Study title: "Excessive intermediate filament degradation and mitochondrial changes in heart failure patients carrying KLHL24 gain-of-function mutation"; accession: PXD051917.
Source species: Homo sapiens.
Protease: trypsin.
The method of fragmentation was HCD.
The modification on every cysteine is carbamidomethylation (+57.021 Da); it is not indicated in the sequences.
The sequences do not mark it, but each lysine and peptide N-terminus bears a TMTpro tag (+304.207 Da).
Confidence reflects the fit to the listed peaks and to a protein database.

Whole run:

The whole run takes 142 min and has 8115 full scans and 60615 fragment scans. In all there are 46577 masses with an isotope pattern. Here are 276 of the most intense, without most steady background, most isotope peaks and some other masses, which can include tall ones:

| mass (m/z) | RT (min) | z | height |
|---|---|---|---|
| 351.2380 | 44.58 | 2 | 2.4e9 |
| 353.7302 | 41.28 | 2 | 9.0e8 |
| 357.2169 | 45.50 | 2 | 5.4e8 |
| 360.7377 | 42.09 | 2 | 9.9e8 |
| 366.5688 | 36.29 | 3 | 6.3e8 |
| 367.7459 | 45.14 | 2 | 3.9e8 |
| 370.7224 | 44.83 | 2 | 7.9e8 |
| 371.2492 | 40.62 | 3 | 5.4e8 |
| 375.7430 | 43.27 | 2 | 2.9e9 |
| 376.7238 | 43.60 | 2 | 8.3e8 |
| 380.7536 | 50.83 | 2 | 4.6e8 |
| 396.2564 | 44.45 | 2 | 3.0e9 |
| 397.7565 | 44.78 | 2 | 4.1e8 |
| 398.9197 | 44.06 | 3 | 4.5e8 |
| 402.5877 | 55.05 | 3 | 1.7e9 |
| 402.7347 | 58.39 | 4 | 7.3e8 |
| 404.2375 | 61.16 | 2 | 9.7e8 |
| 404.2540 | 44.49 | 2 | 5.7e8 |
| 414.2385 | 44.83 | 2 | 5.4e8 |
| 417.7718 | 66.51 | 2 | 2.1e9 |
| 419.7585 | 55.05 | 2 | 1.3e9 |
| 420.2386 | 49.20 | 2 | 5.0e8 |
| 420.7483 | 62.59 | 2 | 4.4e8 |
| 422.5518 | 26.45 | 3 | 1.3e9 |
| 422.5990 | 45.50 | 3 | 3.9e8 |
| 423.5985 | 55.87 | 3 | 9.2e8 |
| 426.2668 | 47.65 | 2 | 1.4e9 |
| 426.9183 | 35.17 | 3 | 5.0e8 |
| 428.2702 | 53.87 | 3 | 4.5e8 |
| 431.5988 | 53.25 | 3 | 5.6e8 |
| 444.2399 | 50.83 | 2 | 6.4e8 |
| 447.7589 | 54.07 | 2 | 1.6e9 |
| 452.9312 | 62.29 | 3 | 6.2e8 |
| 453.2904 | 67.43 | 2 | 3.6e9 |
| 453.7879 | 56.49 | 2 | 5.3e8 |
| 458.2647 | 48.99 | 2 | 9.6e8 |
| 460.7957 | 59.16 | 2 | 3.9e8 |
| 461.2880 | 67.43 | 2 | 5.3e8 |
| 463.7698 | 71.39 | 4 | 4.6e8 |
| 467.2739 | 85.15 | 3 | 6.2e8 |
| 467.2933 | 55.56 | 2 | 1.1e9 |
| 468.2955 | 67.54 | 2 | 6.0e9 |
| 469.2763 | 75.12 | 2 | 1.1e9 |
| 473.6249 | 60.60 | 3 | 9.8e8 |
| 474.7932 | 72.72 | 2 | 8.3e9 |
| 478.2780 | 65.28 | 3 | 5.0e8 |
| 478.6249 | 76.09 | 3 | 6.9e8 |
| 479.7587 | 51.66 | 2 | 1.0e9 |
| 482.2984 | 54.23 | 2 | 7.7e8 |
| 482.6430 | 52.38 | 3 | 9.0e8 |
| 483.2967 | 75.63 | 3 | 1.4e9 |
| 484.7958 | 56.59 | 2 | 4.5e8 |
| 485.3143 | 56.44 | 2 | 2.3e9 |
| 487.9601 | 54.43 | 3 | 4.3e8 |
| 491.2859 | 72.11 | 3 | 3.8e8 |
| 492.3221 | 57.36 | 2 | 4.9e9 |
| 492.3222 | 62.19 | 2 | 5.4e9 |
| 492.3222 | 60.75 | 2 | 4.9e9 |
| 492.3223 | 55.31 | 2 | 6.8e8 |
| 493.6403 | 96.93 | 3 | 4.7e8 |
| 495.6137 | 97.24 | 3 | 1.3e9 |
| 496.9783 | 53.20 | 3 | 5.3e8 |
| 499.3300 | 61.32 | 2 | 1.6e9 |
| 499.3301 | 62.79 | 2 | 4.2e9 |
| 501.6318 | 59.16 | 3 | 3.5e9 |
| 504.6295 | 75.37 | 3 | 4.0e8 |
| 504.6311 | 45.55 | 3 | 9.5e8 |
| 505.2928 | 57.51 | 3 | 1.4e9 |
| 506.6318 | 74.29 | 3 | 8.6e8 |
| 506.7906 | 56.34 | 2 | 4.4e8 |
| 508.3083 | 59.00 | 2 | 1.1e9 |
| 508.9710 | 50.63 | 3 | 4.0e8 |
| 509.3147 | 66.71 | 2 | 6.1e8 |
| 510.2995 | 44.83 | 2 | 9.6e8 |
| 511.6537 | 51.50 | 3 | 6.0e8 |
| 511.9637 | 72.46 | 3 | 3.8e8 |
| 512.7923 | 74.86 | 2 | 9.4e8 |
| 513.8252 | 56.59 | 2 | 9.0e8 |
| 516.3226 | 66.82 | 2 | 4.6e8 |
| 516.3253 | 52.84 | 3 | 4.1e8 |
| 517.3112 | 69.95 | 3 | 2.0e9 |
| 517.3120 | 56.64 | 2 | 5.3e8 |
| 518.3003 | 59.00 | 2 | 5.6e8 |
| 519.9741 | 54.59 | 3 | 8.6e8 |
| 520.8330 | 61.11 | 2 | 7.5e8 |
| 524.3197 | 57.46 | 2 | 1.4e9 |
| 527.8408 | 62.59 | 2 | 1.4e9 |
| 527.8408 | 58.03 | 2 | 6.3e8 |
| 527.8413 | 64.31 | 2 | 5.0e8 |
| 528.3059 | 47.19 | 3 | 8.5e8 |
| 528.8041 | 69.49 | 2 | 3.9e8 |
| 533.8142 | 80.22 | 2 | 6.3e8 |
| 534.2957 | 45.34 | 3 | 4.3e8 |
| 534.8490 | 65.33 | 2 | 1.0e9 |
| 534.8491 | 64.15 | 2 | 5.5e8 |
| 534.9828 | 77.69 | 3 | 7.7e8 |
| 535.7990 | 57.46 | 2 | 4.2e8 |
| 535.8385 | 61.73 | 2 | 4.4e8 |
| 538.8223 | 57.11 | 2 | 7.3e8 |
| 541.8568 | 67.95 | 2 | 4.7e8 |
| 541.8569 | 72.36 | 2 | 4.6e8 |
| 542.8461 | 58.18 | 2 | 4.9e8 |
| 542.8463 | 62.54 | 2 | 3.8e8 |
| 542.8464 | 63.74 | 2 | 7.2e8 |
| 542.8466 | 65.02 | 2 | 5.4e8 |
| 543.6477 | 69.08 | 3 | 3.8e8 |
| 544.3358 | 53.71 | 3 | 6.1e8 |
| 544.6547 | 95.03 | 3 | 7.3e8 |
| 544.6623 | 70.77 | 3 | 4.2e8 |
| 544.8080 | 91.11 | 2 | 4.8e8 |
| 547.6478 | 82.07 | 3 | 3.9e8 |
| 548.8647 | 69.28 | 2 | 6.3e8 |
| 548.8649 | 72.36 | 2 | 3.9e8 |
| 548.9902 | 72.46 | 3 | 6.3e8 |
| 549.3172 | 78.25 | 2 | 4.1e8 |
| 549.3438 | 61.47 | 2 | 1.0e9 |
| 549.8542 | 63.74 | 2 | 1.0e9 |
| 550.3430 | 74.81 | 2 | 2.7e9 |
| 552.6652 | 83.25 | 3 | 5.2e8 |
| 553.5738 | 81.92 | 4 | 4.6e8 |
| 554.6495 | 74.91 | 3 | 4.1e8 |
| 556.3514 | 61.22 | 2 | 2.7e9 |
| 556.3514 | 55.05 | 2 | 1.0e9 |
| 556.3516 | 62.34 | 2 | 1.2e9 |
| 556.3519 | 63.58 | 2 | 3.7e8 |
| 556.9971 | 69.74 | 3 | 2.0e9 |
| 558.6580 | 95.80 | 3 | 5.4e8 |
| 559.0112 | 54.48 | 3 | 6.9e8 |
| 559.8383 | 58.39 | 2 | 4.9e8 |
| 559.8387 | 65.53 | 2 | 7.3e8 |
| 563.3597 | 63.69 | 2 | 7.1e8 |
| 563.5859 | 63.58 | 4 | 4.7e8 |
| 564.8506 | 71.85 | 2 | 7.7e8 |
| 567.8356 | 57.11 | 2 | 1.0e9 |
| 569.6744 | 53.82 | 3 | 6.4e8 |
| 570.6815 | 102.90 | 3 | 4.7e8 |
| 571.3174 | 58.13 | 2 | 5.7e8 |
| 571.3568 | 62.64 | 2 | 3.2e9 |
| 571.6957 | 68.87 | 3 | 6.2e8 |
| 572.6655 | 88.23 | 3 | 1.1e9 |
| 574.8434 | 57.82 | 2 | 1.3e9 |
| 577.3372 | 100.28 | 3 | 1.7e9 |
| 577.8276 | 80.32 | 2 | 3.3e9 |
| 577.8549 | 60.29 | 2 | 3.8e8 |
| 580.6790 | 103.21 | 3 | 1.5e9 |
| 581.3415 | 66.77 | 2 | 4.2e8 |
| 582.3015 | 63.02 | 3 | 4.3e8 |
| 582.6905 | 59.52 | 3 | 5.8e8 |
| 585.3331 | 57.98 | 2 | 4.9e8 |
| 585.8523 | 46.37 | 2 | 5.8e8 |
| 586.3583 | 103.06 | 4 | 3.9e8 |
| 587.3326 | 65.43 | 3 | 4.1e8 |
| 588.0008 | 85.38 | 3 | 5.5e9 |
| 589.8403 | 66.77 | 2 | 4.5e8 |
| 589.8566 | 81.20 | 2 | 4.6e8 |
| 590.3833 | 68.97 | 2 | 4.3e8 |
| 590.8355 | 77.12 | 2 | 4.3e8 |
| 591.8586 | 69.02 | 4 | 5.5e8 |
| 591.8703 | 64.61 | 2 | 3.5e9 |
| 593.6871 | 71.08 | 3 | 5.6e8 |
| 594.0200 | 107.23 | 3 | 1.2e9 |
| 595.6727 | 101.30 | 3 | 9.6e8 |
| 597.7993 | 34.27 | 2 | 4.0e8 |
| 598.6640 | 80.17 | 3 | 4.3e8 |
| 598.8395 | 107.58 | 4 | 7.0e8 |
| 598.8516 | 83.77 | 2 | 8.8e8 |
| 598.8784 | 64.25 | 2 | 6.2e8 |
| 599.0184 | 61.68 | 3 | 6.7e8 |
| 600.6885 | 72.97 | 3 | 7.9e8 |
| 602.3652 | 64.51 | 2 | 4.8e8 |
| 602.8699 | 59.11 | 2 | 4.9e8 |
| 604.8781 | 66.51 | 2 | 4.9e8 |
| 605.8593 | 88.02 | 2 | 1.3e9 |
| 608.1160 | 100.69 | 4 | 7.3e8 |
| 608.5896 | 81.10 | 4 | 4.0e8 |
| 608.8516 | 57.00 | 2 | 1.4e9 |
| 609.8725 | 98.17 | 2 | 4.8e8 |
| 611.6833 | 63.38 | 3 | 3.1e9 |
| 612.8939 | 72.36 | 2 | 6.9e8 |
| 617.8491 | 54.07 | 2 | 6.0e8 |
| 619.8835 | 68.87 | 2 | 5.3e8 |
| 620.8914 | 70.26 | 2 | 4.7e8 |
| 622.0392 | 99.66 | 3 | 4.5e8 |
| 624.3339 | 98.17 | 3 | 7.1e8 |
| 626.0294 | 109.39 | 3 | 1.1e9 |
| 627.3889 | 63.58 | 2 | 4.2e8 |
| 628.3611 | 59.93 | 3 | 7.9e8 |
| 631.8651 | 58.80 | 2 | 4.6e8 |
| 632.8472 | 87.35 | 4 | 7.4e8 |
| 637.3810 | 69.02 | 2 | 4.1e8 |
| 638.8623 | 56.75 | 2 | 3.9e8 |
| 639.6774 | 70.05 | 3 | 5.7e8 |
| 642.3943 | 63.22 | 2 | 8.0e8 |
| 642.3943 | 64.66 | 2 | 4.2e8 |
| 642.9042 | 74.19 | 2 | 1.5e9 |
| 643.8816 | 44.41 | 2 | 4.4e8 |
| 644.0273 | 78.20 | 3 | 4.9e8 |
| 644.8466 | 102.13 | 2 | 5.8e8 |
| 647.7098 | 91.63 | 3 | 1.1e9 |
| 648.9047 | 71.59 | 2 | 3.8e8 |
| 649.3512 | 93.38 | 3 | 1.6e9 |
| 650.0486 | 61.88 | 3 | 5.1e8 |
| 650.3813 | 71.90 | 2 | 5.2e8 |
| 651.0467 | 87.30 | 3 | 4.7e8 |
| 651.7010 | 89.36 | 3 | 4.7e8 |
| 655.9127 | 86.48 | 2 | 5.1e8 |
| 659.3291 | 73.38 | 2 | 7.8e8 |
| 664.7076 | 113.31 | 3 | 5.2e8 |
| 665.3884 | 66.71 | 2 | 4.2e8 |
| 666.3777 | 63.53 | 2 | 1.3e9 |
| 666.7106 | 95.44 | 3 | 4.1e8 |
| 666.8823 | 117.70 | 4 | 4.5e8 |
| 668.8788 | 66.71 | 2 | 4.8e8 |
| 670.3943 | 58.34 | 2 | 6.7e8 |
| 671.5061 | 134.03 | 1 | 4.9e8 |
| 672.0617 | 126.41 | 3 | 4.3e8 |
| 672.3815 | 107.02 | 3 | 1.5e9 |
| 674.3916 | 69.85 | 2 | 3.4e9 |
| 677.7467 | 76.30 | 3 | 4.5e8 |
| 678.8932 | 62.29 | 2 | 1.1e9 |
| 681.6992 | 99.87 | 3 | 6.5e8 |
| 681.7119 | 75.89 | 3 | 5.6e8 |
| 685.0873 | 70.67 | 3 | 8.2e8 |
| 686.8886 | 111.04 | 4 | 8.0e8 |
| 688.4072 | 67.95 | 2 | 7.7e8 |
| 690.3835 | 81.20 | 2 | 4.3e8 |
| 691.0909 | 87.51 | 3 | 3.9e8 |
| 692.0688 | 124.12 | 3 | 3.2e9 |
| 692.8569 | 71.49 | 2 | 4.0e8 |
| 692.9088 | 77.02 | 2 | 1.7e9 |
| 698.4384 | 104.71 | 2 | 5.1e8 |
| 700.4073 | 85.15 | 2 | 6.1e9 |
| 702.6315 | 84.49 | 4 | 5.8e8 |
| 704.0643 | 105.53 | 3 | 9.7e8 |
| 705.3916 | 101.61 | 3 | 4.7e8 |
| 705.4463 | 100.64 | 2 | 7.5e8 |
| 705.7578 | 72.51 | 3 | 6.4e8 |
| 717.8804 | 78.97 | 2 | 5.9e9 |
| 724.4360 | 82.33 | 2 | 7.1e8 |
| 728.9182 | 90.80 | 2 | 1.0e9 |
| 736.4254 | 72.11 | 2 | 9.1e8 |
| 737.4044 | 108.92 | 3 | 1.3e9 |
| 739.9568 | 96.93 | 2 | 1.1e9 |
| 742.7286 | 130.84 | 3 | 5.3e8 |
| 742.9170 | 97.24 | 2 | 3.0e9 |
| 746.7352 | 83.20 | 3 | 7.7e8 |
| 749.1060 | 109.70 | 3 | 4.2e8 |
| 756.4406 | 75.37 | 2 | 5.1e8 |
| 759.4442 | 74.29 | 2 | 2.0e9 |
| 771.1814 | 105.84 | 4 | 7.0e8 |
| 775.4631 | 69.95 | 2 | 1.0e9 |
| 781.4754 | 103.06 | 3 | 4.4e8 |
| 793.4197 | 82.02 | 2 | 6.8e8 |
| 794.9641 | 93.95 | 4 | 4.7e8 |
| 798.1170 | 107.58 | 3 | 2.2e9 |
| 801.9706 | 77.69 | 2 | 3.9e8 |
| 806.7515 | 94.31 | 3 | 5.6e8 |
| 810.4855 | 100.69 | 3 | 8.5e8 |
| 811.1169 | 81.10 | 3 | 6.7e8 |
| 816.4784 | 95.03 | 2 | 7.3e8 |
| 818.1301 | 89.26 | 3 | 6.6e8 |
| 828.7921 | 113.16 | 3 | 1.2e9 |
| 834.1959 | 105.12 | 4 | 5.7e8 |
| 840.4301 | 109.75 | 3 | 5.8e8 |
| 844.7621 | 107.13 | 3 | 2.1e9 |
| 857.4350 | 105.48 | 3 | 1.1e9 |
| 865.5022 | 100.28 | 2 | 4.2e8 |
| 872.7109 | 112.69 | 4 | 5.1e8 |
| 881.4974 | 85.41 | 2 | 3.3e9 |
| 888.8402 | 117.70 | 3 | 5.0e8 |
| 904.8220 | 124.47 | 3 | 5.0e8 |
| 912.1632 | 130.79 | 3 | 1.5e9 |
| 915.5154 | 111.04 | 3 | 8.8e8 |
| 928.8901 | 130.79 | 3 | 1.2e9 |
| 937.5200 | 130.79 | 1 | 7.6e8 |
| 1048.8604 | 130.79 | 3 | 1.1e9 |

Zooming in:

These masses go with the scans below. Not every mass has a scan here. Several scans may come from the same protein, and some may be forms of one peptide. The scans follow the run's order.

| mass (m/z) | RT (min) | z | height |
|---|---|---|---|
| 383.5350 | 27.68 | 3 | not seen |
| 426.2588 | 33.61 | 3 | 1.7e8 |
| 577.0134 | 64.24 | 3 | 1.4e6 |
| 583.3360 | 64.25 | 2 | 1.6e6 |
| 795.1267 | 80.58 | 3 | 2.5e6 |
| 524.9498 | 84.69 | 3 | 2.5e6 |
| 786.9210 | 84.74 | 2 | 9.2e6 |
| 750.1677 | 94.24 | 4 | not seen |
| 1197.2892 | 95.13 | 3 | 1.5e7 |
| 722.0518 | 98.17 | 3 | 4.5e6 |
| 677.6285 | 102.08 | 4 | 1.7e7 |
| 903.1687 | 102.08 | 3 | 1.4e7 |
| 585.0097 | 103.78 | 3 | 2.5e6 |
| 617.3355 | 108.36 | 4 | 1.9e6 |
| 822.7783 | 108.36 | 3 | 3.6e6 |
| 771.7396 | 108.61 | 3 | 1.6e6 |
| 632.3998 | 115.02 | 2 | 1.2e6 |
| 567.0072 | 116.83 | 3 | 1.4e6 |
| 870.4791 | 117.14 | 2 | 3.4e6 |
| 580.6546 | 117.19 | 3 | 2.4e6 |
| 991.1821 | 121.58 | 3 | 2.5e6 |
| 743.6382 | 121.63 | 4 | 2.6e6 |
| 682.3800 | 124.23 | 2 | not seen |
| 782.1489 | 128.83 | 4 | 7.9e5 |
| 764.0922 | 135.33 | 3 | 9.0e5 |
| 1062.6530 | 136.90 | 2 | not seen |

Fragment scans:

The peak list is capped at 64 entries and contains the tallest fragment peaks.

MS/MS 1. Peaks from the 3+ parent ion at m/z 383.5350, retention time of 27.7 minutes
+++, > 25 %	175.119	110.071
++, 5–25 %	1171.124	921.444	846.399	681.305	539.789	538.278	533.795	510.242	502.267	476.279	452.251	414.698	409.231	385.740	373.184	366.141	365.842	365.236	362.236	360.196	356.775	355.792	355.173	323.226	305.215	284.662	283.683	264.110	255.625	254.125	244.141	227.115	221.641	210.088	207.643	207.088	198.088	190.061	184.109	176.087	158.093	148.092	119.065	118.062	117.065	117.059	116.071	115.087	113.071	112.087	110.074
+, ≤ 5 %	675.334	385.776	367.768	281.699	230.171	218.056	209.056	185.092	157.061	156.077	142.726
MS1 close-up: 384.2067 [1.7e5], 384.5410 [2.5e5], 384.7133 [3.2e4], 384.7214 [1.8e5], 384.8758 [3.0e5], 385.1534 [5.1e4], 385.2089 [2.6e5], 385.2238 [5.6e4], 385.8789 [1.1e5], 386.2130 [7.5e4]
Top candidate: unknown

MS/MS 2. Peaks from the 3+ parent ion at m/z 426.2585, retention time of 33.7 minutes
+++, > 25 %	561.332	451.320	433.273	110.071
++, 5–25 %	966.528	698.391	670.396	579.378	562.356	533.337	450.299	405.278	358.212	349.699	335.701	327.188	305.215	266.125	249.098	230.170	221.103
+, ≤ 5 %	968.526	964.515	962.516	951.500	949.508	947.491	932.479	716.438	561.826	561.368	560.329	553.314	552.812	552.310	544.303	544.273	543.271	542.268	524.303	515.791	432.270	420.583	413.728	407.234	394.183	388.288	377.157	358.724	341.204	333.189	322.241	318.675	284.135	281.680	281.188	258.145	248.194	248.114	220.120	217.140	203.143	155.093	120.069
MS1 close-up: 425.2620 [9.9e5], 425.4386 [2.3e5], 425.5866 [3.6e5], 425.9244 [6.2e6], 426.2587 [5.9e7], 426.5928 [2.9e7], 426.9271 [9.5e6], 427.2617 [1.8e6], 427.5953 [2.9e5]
Top candidate: AQGHGAK - tentative / AGQHGAK - doubtful
The peaks leave doubt about the order of one residue pair.
Protein: Very-long-chain (3R)-3-hydroxyacyl-CoA dehydratase 3 (HACD3, Q9P035), if the peptide is right
Explained peaks under the best match: 110.071 -> H immonium; 266.125 -> int(HGA); 281.680 -> y3-NH3^2; 305.215 -> whole tag; 349.699 -> b4^2; 358.724 -> y4^2; 413.728 -> b6^2; 420.583 -> parent-NH3^3; 451.320 -> y1; 533.337 -> a3; 544.303 -> b3-NH3; 561.332 -> b3; 561.368 -> y3-H2O; 562.356 -> y3-NH3; 579.378 -> y3; 670.396 -> a4; 698.391 -> b4; 716.438 -> y4

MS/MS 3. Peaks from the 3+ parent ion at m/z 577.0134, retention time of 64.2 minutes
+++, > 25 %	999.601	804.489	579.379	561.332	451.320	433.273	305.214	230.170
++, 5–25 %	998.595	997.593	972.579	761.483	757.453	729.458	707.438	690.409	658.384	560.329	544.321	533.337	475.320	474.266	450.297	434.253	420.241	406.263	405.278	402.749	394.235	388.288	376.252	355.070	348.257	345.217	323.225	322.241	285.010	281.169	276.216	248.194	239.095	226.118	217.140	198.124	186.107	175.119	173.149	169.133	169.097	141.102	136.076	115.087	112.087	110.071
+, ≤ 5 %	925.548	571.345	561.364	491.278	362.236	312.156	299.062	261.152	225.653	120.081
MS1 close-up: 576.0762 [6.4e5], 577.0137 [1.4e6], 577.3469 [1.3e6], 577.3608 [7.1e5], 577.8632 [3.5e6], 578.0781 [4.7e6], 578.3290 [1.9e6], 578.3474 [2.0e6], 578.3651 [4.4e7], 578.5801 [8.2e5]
Top candidate: QQPVPAPQQK - confident
Protein: Transforming acidic coiled-coil-containing protein 2 (TACC2, O95359)
Explained peaks: 141.102 -> int(PA-CO); 169.097 -> int(PA); 198.124 -> int(QP-CO); 226.118 -> int(QP); 305.214 -> whole tag; 394.235 -> y4-NH3^2; 402.749 -> y4^2; 405.278 -> a1; 433.273 -> b1; 451.320 -> y1; 533.337 -> a2; 561.332 -> b2; 561.364 -> y2-H2O; 579.379 -> y2; 658.384 -> b3; 690.409 -> y3-NH3; 707.438 -> y3; 729.458 -> a4; 757.453 -> b4; 804.489 -> y4; 925.548 -> b6; 972.579 -> y6

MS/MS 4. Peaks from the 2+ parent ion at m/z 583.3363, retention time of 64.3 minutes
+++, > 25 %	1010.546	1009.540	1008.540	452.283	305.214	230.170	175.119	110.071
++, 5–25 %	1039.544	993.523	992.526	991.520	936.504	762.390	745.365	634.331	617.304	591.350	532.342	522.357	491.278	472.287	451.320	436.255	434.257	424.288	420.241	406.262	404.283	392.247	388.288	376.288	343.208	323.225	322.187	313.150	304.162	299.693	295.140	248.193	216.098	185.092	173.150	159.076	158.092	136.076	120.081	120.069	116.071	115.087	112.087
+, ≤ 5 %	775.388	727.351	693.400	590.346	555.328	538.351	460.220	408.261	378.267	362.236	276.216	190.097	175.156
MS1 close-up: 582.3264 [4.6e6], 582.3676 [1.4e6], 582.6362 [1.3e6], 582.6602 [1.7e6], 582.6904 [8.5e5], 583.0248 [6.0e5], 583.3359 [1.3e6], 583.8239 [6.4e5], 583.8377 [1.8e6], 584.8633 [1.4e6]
Top candidate: VQPSQFR - fairly confident
Protein: Ferry endosomal RAB5 effector complex subunit 3 (FERRY3, Q9NQ89)
Explained peaks: 112.087 -> R-NH3 immonium; 120.081 -> F immonium; 158.092 -> y1-NH3; 175.119 -> y1; 295.140 -> int(QPS-H2O); 305.214 -> whole tag; 313.150 -> int(QPS); 322.187 -> y2; 376.288 -> a1; 404.283 -> b1; 460.220 -> int(PSQF); 532.342 -> b2; 617.304 -> y5-NH3; 634.331 -> y5; 745.365 -> y6-NH3; 762.390 -> y6

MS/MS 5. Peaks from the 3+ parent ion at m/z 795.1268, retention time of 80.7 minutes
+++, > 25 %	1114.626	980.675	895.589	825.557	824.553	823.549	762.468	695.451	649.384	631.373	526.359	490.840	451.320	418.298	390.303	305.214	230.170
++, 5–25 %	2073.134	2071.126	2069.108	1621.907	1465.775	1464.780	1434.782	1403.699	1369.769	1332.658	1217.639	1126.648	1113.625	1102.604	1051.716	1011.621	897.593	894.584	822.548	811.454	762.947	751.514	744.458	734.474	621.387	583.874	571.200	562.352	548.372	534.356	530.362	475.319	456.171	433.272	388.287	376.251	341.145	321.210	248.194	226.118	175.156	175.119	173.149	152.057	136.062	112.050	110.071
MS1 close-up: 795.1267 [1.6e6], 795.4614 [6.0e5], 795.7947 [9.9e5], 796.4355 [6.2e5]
Top candidate: IGSSLPQDDDAPKK - confident
Protein: Transforming acidic coiled-coil-containing protein 2 (TACC2, O95359)
Explained peaks: 226.118 -> int(PQ); 305.214 -> whole tag; 341.145 -> int(PQD); 390.303 -> a1; 418.298 -> b1; 451.320 -> y1; 456.171 -> int(PQDD); 475.319 -> b2; 490.840 -> y3^2; 526.359 -> y4^2; 530.362 -> int(PK); 534.356 -> a3; 562.352 -> b3; 571.200 -> int(PQDDD); 583.874 -> y5^2; 621.387 -> a4; 631.373 -> b4-H2O; 649.384 -> b4; 734.474 -> a5; 744.458 -> b5-H2O; 762.468 -> b5; 811.454 -> y9^2; 980.675 -> y3; 1051.716 -> y4; 1102.604 -> b8; 1217.639 -> b9; 1332.658 -> b10; 1403.699 -> b11; 1621.907 -> y9

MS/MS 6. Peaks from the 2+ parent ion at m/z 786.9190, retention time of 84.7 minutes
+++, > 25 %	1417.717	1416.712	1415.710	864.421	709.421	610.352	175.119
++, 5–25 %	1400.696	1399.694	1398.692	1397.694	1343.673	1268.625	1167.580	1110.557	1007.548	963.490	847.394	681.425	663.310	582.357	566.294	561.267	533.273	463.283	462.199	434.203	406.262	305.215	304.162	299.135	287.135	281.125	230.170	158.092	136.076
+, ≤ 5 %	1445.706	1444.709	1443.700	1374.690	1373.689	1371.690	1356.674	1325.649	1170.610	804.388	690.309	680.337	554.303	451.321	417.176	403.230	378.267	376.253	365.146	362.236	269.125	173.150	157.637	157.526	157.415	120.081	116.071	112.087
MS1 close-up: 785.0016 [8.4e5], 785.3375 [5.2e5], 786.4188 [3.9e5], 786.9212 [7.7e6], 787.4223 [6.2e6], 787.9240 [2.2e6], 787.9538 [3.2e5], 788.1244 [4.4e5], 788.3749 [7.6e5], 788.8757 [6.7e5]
Top candidate: TGFVPSNYVER - confident
Protein: SH2/SH3 adapter protein NCK1 (NCK1, P16333)
Explained peaks: 112.087 -> R-NH3 immonium; 120.081 -> F immonium; 136.076 -> Y immonium; 158.092 -> y1-NH3; 175.119 -> y1; 281.125 -> int(PSN-H2O); 287.135 -> y2-NH3; 299.135 -> int(PSN); 304.162 -> y2; 305.215 -> whole tag; 365.146 -> int(SNY); 378.267 -> a1; 403.230 -> y3; 406.262 -> b1; 462.199 -> int(PSNY); 463.283 -> b2; 561.267 -> int(PSNYV); 566.294 -> y4; 582.357 -> a3; 610.352 -> b3; 663.310 -> y5-NH3; 680.337 -> y5; 681.425 -> a4; 690.309 -> int(PSNYVE); 709.421 -> b4; 847.394 -> y7-NH3; 864.421 -> y7; 963.490 -> y8; 1007.548 -> b7; 1110.557 -> y9; 1167.580 -> y10; 1170.610 -> b8

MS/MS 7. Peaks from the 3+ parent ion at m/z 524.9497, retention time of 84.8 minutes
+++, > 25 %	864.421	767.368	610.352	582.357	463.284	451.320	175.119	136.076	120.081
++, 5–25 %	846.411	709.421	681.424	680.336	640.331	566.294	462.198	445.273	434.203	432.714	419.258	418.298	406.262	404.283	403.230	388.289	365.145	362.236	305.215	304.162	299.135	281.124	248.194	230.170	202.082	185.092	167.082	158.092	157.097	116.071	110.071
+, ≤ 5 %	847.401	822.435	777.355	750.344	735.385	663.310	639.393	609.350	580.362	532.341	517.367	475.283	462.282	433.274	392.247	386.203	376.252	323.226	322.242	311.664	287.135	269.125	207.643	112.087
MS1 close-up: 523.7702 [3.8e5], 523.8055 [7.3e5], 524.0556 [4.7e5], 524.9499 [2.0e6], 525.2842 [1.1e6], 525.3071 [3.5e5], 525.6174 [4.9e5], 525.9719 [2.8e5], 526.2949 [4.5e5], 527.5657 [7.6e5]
The same neutral mass as scan 6, in a different charge state and at about the same time. Recurring here: scan 6's b3, b4, y1, y2, y3, y4, y5 and y7.
Top candidate: TGFVPSNYVER - confident
Protein: SH2/SH3 adapter protein NCK1 (NCK1, P16333)
Explained peaks: 112.087 -> R-NH3 immonium; 120.081 -> F immonium; 136.076 -> Y immonium; 157.097 -> int(PS-CO); 158.092 -> y1-NH3; 167.082 -> int(PS-H2O); 175.119 -> y1; 185.092 -> int(PS); 202.082 -> int(SN); 281.124 -> int(PSN-H2O); 287.135 -> y2-NH3; 299.135 -> int(PSN); 304.162 -> y2; 305.215 -> whole tag; 365.145 -> int(SNY); 386.203 -> y3-NH3; 403.230 -> y3; 406.262 -> b1; 432.714 -> y7^2; 445.273 -> b2-H2O; 462.198 -> int(PSNY); 463.284 -> b2; 566.294 -> y4; 582.357 -> a3; 610.352 -> b3; 663.310 -> y5-NH3; 680.336 -> y5; 681.424 -> a4; 709.421 -> b4; 750.344 -> y6-NH3; 767.368 -> y6; 846.411 -> y7-H2O; 847.401 -> y7-NH3; 864.421 -> y7

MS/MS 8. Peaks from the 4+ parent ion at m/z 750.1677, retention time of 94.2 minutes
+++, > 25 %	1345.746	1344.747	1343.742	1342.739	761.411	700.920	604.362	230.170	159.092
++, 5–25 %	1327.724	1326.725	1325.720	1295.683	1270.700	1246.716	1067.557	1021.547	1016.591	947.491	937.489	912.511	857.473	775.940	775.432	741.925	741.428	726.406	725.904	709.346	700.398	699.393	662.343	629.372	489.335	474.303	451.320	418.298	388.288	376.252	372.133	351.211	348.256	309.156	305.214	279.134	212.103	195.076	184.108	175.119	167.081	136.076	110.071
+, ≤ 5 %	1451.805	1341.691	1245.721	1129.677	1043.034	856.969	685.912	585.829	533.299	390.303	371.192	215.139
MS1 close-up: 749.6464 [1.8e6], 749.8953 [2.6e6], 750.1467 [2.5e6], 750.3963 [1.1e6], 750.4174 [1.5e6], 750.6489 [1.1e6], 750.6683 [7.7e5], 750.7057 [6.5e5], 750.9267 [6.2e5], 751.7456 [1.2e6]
Top candidate: NNEVWLIQKNEPTKENE - fairly confident
Protein: Heme-binding protein 2 (HEBP2, Q9Y5Z4)
Explained peaks: 159.092 -> W immonium; 305.214 -> whole tag; 533.299 -> b2; 662.343 -> b3; 761.411 -> b4; 947.491 -> b5; 1021.547 -> y6

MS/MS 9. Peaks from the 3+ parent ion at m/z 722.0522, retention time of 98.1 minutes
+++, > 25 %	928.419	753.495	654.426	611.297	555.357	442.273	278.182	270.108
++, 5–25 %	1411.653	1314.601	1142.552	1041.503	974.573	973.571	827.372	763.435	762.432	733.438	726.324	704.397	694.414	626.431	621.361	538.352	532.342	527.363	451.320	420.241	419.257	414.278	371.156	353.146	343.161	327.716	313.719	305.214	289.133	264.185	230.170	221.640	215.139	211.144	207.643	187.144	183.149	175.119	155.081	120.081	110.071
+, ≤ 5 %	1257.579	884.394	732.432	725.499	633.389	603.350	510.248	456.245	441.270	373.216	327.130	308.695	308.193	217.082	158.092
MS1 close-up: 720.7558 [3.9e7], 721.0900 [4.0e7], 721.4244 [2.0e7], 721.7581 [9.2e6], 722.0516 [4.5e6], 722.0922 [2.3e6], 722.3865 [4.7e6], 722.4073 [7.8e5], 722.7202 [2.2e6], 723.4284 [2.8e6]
Top candidate: HLVVPGDTITTDTGFMR - confident
Protein: Exosome complex component RRP4 (EXOSC2, Q13868)
Explained peaks: 110.071 -> H immonium; 120.081 -> F immonium; 155.081 -> int(PG); 158.092 -> y1-NH3; 175.119 -> y1; 187.144 -> int(TI-CO); 215.139 -> int(TI); 217.082 -> int(DT); 221.640 -> b1^2; 270.108 -> int(PGD); 278.182 -> b2^2; 289.133 -> y2-NH3; 305.214 -> whole tag; 327.716 -> b3^2; 371.156 -> int(PGDT); 414.278 -> a1; 442.273 -> b1; 510.248 -> y4; 527.363 -> a2; 555.357 -> b2; 611.297 -> y5; 626.431 -> a3; 654.426 -> b3; 725.499 -> a4; 726.324 -> y6; 753.495 -> b4; 827.372 -> y7; 928.419 -> y8; 1041.503 -> y9; 1142.552 -> y10; 1257.579 -> y11; 1314.601 -> y12; 1411.653 -> y13

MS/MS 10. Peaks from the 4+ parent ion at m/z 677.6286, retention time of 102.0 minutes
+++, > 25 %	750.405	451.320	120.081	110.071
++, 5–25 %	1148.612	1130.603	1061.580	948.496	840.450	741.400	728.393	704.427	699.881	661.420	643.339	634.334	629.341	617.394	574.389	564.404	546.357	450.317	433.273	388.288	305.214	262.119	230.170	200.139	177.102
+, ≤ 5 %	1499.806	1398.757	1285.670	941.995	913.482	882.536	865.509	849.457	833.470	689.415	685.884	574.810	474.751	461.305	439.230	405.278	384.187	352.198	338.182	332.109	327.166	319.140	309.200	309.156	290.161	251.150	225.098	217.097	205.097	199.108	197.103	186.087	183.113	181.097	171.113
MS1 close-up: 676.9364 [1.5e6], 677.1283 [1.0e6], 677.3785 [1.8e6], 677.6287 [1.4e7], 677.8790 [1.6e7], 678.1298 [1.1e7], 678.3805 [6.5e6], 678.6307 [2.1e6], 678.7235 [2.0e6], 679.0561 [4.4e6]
Top candidate: QLASEDISHITPTQGFNIK - confident
Protein: ADP-ribosylation factor-like protein 3 (ARL3, P36405)
Explained peaks: 110.071 -> H immonium; 120.081 -> F immonium; 171.113 -> int(TP-CO); 177.102 -> int(GF-CO); 181.097 -> int(TP-H2O); 186.087 -> int(QG); 197.103 -> int(SH-CO); 199.108 -> int(TP); 205.097 -> int(GF); 225.098 -> int(SH); 251.150 -> int(HI); 262.119 -> int(FN); 305.214 -> whole tag; 309.156 -> int(PTQ-H2O); 319.140 -> int(GFN); 327.166 -> int(PTQ); 332.109 -> int(SED); 338.182 -> int(ISH); 352.198 -> int(HIT); 384.187 -> int(PTQG); 405.278 -> a1; 433.273 -> b1; 439.230 -> int(SHIT); 451.320 -> y1; 546.357 -> b2; 564.404 -> y2; 617.394 -> b3; 634.334 -> b9-H2O^2; 643.339 -> b9^2; 661.420 -> y3-NH3; 699.881 -> b10^2; 704.427 -> b4; 741.400 -> b11-H2O^2; 750.405 -> b11^2; 833.470 -> b5; 840.450 -> b13-H2O^2; 849.457 -> b13^2; 865.509 -> y5-NH3; 882.536 -> y5; 913.482 -> b14^2; 941.995 -> b15^2; 948.496 -> b6; 1061.580 -> b7; 1130.603 -> b8-H2O; 1148.612 -> b8; 1285.670 -> b9; 1398.757 -> b10; 1499.806 -> b11

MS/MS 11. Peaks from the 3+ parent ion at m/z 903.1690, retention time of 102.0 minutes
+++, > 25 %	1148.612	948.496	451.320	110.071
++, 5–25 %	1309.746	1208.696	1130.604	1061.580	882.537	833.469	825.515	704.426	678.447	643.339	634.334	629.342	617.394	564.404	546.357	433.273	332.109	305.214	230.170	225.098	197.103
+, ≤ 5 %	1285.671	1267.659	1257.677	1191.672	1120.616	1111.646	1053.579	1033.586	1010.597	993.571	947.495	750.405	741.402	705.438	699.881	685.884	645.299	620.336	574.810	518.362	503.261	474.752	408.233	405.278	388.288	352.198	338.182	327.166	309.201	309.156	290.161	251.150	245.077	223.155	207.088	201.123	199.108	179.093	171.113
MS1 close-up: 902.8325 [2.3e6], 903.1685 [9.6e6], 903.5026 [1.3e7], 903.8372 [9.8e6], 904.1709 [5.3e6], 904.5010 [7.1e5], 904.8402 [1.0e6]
Same neutral mass as scan 10, at another charge and at about the same time. Recurring here: that scan's b8, b9, b9^2, b10^2, b11^2, y1, y2 and y5.
Top candidate: QLASEDISHITPTQGFNIK - confident
Protein: ADP-ribosylation factor-like protein 3 (ARL3, P36405)
Explained peaks: 110.071 -> H immonium; 171.113 -> int(TP-CO); 197.103 -> int(SH-CO); 199.108 -> int(TP); 201.123 -> int(IS); 207.088 -> int(SH-H2O); 223.155 -> int(HI-CO); 225.098 -> int(SH); 245.077 -> int(ED); 251.150 -> int(HI); 305.214 -> whole tag; 309.156 -> int(PTQ-H2O); 327.166 -> int(PTQ); 332.109 -> int(SED); 338.182 -> int(ISH); 352.198 -> int(HIT); 405.278 -> a1; 433.273 -> b1; 451.320 -> y1; 518.362 -> a2; 546.357 -> b2; 564.404 -> y2; 617.394 -> b3; 634.334 -> b9-H2O^2; 643.339 -> b9^2; 645.299 -> int(PTQGFN); 678.447 -> y3; 699.881 -> b10^2; 704.426 -> b4; 741.402 -> b11-H2O^2; 750.405 -> b11^2; 825.515 -> y4; 833.469 -> b5; 882.537 -> y5; 948.496 -> b6; 993.571 -> y6-NH3; 1010.597 -> y6; 1033.586 -> a7; 1061.580 -> b7; 1111.646 -> y7; 1120.616 -> a8; 1130.604 -> b8-H2O; 1148.612 -> b8; 1191.672 -> y8-NH3; 1208.696 -> y8; 1257.677 -> a9; 1267.659 -> b9-H2O; 1285.671 -> b9; 1309.746 -> y9

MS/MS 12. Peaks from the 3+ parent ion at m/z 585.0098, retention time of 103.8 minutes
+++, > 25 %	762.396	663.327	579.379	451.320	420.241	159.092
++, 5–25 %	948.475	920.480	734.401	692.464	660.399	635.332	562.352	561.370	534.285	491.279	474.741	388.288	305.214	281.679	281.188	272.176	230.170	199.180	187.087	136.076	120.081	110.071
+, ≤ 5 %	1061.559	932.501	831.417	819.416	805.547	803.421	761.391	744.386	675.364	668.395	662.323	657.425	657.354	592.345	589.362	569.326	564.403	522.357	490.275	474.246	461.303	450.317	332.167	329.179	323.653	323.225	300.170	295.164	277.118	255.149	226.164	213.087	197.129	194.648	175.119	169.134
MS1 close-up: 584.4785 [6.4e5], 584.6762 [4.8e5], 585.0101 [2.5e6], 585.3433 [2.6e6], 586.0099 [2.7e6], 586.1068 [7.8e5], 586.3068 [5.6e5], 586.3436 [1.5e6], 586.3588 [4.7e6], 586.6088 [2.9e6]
Top candidate: N[Deamidated]NEVWLIQK - confident
Protein: Heme-binding protein 2 (HEBP2, Q9Y5Z4)
Explained peaks: 159.092 -> W immonium; 226.164 -> y1^2; 272.176 -> int(WL-CO); 281.679 -> y2-NH3^2; 300.170 -> int(WL); 305.214 -> whole tag; 420.241 -> b1; 451.320 -> y1; 534.285 -> b2; 561.370 -> y2-H2O; 562.352 -> y2-NH3; 579.379 -> y2; 635.332 -> a3; 663.327 -> b3; 692.464 -> y3; 734.401 -> a4; 744.386 -> b4-H2O; 762.396 -> b4; 805.547 -> y4; 920.480 -> a5; 948.475 -> b5; 1061.559 -> b6

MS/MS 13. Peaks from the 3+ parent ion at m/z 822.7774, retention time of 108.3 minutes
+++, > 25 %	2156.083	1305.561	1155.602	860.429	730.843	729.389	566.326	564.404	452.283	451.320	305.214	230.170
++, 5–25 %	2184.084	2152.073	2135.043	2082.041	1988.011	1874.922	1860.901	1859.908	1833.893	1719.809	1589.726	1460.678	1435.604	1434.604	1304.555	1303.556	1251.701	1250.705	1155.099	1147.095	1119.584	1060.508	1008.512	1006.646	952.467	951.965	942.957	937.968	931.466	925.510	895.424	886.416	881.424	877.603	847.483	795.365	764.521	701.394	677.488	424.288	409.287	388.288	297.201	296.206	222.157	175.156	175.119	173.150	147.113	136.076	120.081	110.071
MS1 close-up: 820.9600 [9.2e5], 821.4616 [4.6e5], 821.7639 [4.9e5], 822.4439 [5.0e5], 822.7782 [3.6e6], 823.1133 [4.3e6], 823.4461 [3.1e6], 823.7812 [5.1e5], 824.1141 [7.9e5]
Top candidate: FNYMAEREDELSLIK - confident
Protein: SH2/SH3 adapter protein NCK1 (NCK1, P16333)
Explained peaks: 120.081 -> F immonium; 136.076 -> Y immonium; 305.214 -> whole tag; 424.288 -> a1; 451.320 -> y1; 452.283 -> b1; 564.404 -> y2; 566.326 -> b2; 677.488 -> y3; 701.394 -> a3; 729.389 -> b3; 730.843 -> b9^2; 764.521 -> y4; 795.365 -> b10^2; 860.429 -> b4; 877.603 -> y5; 886.416 -> b12-H2O^2; 895.424 -> b12^2; 931.466 -> b5; 942.957 -> b13-H2O^2; 951.965 -> b13^2; 952.467 -> b13^2 isotope; 1006.646 -> y6; 1008.512 -> b14^2; 1060.508 -> b6; 1250.705 -> y8; 1251.701 -> y8 isotope; 1460.678 -> b9; 1589.726 -> b10

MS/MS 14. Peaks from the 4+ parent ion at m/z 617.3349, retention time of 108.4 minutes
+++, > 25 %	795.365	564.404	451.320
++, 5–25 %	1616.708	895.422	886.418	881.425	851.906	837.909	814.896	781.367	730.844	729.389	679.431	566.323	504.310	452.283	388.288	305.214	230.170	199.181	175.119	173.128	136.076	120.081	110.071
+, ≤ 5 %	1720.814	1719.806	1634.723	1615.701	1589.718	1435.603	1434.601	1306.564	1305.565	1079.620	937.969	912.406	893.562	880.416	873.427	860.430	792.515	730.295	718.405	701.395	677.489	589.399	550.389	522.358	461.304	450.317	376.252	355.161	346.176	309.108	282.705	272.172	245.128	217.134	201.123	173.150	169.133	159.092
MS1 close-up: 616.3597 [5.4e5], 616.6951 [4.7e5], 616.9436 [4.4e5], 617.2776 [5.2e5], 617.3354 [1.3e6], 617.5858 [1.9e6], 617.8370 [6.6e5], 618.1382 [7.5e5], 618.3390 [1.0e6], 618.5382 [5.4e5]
Same neutral mass as scan 13, at another charge and at about the same time. Recurring here: that scan's b4, b9^2, b10, b10^2, b12^2, y1, y2 and y3.
Top candidate: FNYMAEREDELSLIK - confident
Protein: SH2/SH3 adapter protein NCK1 (NCK1, P16333)
Explained peaks: 120.081 -> F immonium; 136.076 -> Y immonium; 173.128 -> int(LS-CO); 201.123 -> int(LS); 282.705 -> y2^2; 305.214 -> whole tag; 451.320 -> y1; 452.283 -> b1; 564.404 -> y2; 566.323 -> b2; 677.489 -> y3; 701.395 -> a3; 729.389 -> b3; 730.844 -> b9^2; 795.365 -> b10^2; 851.906 -> b11^2; 860.430 -> b4; 886.418 -> b12-H2O^2; 895.422 -> b12^2; 1589.718 -> b10

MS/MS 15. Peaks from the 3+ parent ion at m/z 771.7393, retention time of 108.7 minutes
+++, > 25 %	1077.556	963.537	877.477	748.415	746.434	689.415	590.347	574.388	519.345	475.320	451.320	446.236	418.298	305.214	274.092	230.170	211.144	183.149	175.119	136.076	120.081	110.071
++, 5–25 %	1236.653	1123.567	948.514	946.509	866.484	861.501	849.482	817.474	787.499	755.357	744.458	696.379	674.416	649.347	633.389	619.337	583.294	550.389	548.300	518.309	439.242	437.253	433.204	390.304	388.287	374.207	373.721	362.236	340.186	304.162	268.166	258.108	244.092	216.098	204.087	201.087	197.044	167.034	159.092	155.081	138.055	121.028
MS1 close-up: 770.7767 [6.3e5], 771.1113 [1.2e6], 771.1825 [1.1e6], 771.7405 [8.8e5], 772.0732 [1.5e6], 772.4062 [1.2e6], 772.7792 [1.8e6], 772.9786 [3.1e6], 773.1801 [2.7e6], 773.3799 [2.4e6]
Top candidate: LGDVGMAELCPGLLHPSSR - confident
Protein: Ribonuclease inhibitor (RNH1, P13489)
Explained peaks: 110.071 -> H immonium; 155.081 -> int(PG); 175.119 -> y1; 201.087 -> int(AE); 268.166 -> int(PGL); 305.214 -> whole tag; 390.304 -> a1; 418.298 -> b1; 446.236 -> y4; 475.320 -> b2; 518.309 -> int(PGLLH); 583.294 -> y5; 590.347 -> b3; 689.415 -> b4; 696.379 -> y6; 746.434 -> b5; 849.482 -> a6; 866.484 -> y8; 877.477 -> b6; 946.509 -> y9-NH3; 948.514 -> b7; 963.537 -> y9; 1077.556 -> b8; 1123.567 -> y10; 1236.653 -> y11

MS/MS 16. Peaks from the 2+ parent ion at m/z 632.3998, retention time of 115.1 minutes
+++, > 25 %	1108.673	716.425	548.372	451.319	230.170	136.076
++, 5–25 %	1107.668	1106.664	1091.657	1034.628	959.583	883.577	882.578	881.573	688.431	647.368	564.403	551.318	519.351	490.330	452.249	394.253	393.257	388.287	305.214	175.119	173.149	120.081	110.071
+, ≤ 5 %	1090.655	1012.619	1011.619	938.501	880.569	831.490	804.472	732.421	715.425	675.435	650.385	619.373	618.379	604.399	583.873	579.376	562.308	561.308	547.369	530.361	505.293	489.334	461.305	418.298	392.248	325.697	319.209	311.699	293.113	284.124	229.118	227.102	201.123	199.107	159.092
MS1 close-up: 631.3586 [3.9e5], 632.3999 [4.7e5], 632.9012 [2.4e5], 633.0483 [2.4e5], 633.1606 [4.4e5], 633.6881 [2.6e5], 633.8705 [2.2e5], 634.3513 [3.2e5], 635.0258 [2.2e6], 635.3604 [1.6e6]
Top candidate: no reliable match

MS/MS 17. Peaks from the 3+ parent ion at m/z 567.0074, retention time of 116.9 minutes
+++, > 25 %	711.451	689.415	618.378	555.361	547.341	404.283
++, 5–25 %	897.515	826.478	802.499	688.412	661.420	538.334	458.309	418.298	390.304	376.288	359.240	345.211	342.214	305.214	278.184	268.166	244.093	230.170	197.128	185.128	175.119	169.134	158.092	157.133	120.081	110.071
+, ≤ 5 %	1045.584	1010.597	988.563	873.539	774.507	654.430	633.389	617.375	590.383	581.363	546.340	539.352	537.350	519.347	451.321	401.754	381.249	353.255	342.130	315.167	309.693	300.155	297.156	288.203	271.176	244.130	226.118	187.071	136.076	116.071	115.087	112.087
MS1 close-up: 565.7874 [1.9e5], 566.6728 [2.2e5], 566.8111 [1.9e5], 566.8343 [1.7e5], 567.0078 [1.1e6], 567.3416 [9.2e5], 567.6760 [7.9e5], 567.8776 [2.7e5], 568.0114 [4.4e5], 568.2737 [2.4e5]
Top candidate: LEAALADGVPVALR - confident
Protein: AP-5 complex subunit beta-1 (AP5B1, Q2VPB7)
Explained peaks: 112.087 -> R-NH3 immonium; 157.133 -> int(AL-CO); 158.092 -> y1-NH3; 169.134 -> int(VP-CO); 175.119 -> y1; 185.128 -> int(AL); 187.071 -> int(AD); 197.128 -> int(VP); 244.093 -> int(ADG); 268.166 -> int(PVA); 271.176 -> y2-NH3; 278.184 -> y5^2; 288.203 -> y2; 300.155 -> int(LAD); 305.214 -> whole tag; 342.214 -> y3-NH3; 359.240 -> y3; 381.249 -> int(PVAL); 390.304 -> a1; 418.298 -> b1; 458.309 -> y4; 519.347 -> a2; 538.334 -> y5-NH3; 547.341 -> b2; 555.361 -> y5; 590.383 -> a3; 618.378 -> b3; 654.430 -> y6; 661.420 -> a4; 689.415 -> b4; 711.451 -> y7; 774.507 -> a5; 802.499 -> b5; 826.478 -> y8; 873.539 -> b6; 897.515 -> y9; 988.563 -> b7; 1010.597 -> y10; 1045.584 -> b8

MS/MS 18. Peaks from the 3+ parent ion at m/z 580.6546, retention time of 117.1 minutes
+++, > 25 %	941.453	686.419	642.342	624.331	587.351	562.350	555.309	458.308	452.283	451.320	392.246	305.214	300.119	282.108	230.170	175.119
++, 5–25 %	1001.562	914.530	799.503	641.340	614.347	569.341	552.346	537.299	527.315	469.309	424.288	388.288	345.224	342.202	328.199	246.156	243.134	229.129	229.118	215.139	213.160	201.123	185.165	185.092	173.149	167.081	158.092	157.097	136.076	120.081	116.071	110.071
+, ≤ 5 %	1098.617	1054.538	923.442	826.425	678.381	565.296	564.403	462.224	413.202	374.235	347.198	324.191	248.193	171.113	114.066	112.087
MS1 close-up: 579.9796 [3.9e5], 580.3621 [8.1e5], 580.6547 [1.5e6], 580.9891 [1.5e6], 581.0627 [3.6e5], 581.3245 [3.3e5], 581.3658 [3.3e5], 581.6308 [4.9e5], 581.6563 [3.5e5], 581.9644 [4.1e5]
Top candidate: SYSPSDLVELVAR - confident
Protein: Elongator complex protein 3 (ELP3, Q9H9T3)
Explained peaks: 112.087 -> R-NH3 immonium; 136.076 -> Y immonium; 157.097 -> int(SP-CO); 158.092 -> y1-NH3; 167.081 -> int(SP-H2O); 171.113 -> int(VA); 175.119 -> y1; 185.092 -> int(SP); 185.165 -> int(LV-CO); 201.123 -> int(DL-CO); 213.160 -> int(LV); 215.139 -> int(EL-CO); 229.118 -> int(DL); 229.129 -> y2-NH3; 243.134 -> int(EL); 246.156 -> y2; 282.108 -> int(PSD-H2O); 300.119 -> int(PSD); 305.214 -> whole tag; 324.191 -> int(LVE-H2O); 328.199 -> y3-NH3; 342.202 -> int(LVE); 345.224 -> y3; 392.246 -> b1; 413.202 -> int(PSDL); 458.308 -> y4; 527.315 -> a2; 537.299 -> b2-H2O; 555.309 -> b2; 569.341 -> y5-H2O; 587.351 -> y5; 614.347 -> a3; 624.331 -> b3-H2O; 642.342 -> b3; 686.419 -> y6; 799.503 -> y7; 826.425 -> b5; 914.530 -> y8; 923.442 -> b6-H2O; 941.453 -> b6; 1001.562 -> y9; 1054.538 -> b7; 1098.617 -> y10

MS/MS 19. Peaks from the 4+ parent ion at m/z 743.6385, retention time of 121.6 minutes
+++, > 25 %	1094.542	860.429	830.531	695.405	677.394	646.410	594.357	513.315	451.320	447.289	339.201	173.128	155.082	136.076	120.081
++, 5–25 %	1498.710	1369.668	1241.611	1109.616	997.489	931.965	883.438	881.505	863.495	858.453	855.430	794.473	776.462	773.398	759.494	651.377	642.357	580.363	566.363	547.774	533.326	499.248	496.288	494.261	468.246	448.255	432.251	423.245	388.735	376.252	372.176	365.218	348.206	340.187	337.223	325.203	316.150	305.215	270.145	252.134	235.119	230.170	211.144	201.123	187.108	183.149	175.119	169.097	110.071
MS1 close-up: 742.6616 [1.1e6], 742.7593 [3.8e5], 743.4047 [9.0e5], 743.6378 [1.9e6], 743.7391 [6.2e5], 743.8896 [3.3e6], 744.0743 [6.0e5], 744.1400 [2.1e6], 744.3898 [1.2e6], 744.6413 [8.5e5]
Top candidate: AAFTVSLDPGPLEQFPHSMEPQLR - confident
Protein: mRNA turnover protein 4 homolog (MRTO4, Q9UKD2)
Explained peaks: 110.071 -> H immonium; 120.081 -> F immonium; 155.082 -> int(PG); 169.097 -> int(VS-H2O); 173.128 -> int(TV-CO); 175.119 -> y1; 183.149 -> int(PL-CO); 187.108 -> int(VS); 201.123 -> int(TV); 211.144 -> int(PL); 235.119 -> int(PH); 252.134 -> int(PGP); 305.215 -> whole tag; 316.150 -> int(SLD); 339.201 -> int(PQL); 340.187 -> int(PLE); 365.218 -> int(PGPL); 376.252 -> b1; 447.289 -> b2; 468.246 -> int(PLEQ); 494.261 -> int(PGPLE); 496.288 -> y4-NH3; 499.248 -> y8^2; 513.315 -> y4; 547.774 -> y9^2; 566.363 -> a3; 594.357 -> b3; 642.357 -> y5; 677.394 -> b4-H2O; 695.405 -> b4; 773.398 -> y6; 776.462 -> b5-H2O; 794.473 -> b5; 860.429 -> y7; 863.495 -> b6-H2O; 881.505 -> b6; 883.438 -> y15^2; 931.965 -> y16^2; 997.489 -> y8; 1094.542 -> y9; 1109.616 -> b8; 1241.611 -> y10; 1369.668 -> y11; 1498.710 -> y12
Probably mixed in: DLLIAYYDVDYEK, charge 3, m/z 743.40; its peaks: 451.320 -> y1; 533.326 -> b2; 580.363 -> y2; 646.410 -> b3; 759.494 -> b4; 830.531 -> b5; 858.453 -> y4

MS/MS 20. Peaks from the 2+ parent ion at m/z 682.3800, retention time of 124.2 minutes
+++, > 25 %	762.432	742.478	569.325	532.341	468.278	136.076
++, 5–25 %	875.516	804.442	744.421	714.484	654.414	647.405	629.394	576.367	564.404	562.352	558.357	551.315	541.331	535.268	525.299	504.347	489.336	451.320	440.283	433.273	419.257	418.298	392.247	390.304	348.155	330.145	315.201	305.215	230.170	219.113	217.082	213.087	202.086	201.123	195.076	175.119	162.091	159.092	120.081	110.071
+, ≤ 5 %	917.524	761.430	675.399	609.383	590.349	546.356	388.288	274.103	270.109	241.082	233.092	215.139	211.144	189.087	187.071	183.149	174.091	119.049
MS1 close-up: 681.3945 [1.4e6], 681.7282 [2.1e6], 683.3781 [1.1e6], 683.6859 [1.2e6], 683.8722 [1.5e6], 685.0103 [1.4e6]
Top candidate: ALGESINEAR - tentative
Protein: Kinesin-like protein KIF6 (KIF6, Q6ZMV9), if the peptide is right
Explained peaks: 175.119 -> y1; 305.215 -> whole tag; 489.336 -> b2; 546.356 -> b3; 647.405 -> a4; 675.399 -> b4; 744.421 -> b5-H2O; 762.432 -> b5; 875.516 -> b6

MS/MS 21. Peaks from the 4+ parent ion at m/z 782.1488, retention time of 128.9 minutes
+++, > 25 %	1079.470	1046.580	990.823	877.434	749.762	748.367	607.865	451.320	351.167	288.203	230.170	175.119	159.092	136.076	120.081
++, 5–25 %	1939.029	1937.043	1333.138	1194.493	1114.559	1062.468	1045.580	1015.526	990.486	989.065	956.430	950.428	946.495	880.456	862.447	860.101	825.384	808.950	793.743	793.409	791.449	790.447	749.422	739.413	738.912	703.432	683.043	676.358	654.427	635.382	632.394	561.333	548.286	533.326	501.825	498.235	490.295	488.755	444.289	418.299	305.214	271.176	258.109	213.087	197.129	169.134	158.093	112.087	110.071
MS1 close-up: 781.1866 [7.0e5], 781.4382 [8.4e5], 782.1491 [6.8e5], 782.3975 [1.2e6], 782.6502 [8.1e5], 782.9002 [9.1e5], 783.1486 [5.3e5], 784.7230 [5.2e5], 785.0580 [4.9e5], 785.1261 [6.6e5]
Top candidate: RPLFLAPDFDRWLDESDAEMELR - confident
Protein: Very-long-chain (3R)-3-hydroxyacyl-CoA dehydratase 3 (HACD3, Q9P035)
Explained peaks: 112.087 -> R-NH3 immonium; 120.081 -> F immonium; 158.093 -> y1-NH3; 159.092 -> W immonium; 175.119 -> y1; 213.087 -> int(PD); 271.176 -> y2-NH3; 288.203 -> y2; 305.214 -> whole tag; 501.825 -> b6^2; 548.286 -> y4; 607.865 -> b8^2; 654.427 -> b3-NH3; 683.043 -> b14^3; 738.912 -> b10^2; 739.413 -> b10^2 isotope; 748.367 -> y6; 793.409 -> b17^3; 793.743 -> b17^3 isotope; 825.384 -> y13^2; 860.101 -> b19^3; 950.428 -> y8; 956.430 -> y15^2; 1062.468 -> y17^2; 1079.470 -> y9; 1194.493 -> y10; 1333.138 -> y22^2

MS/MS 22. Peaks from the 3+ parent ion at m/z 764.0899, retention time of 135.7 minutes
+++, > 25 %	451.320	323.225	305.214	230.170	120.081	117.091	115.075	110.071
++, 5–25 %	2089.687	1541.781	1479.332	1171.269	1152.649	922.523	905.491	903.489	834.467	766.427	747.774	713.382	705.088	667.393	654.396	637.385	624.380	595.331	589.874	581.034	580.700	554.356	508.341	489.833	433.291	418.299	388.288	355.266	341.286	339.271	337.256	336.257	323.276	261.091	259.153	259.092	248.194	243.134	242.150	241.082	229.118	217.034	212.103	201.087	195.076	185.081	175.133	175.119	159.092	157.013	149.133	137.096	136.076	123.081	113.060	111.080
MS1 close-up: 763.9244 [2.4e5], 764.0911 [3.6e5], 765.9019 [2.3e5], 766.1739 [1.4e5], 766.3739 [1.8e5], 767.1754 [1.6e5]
Top candidate: none found

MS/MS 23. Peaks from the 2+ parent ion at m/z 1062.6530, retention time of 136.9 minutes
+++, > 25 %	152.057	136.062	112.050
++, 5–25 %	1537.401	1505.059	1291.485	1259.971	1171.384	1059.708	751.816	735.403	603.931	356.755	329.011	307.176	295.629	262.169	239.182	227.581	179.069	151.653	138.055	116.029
Top candidate: unidentified

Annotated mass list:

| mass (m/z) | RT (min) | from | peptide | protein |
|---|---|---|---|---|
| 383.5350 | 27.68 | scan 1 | unknown | - |
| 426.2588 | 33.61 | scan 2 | AQGHGAK (uncertain) | HACD3, if the peptide is right |
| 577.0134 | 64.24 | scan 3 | QQPVPAPQQK | TACC2 |
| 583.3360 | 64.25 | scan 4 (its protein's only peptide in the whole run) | VQPSQFR | FERRY3 (rests on one peptide) |
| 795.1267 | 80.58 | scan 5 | IGSSLPQDDDAPKK | TACC2 |
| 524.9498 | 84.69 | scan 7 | TGFVPSNYVER | NCK1 |
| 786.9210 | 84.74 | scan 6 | TGFVPSNYVER | NCK1 |
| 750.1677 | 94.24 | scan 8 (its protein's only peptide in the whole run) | NNEVWLIQKNEPTKENE | HEBP2 (rests on one peptide) |
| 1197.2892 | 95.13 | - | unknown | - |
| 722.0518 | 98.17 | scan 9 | HLVVPGDTITTDTGFMR | EXOSC2 |
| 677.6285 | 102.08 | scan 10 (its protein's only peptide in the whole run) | QLASEDISHITPTQGFNIK | ARL3 (rests on one peptide) |
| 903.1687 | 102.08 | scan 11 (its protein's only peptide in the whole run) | QLASEDISHITPTQGFNIK | ARL3 (rests on one peptide) |
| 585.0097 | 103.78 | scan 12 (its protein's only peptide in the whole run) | N[Deamidated]NEVWLIQK | HEBP2 (rests on one peptide) |
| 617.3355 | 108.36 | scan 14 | FNYMAEREDELSLIK | NCK1 |
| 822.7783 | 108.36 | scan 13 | FNYMAEREDELSLIK | NCK1 |
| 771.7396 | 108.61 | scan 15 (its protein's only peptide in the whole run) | LGDVGMAELCPGLLHPSSR | RNH1 (rests on one peptide) |
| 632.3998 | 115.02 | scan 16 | unknown | - |
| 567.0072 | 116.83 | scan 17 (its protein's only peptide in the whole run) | LEAALADGVPVALR | AP5B1 (rests on one peptide) |
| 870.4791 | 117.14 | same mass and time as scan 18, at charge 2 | SYSPSDLVELVAR | ELP3 |
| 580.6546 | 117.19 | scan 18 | SYSPSDLVELVAR | ELP3 |
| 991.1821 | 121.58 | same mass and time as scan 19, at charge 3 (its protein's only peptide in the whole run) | AAFTVSLDPGPLEQFPHSMEPQLR | MRTO4 (rests on one peptide) |
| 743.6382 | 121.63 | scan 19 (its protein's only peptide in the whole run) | AAFTVSLDPGPLEQFPHSMEPQLR | MRTO4 (rests on one peptide) |
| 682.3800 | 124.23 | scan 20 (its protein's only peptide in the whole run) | ALGESINEAR (uncertain) | KIF6, if the peptide is right (rests on one peptide) |
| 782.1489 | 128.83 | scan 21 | RPLFLAPDFDRWLDESDAEMELR | HACD3 |
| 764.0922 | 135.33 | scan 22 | unknown | - |
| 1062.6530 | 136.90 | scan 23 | unknown | - |

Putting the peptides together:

- Scans 3 and 5: 2 peptides of Transforming acidic coiled-coil-containing protein 2 (TACC2, O95359). These scans cover residues 1090-1099 and 2531-2544 of its 2948 residues.
- Scans 6, 7, 13 and 14: 2 peptides of SH2/SH3 adapter protein NCK1 (NCK1, P16333). These scans cover residues 48-58 and 115-129 of its 377 residues.
- Scans 8 and 12: 2 peptides of Heme-binding protein 2 (HEBP2, Q9Y5Z4). These scans cover residues 189-205 of its 205 residues.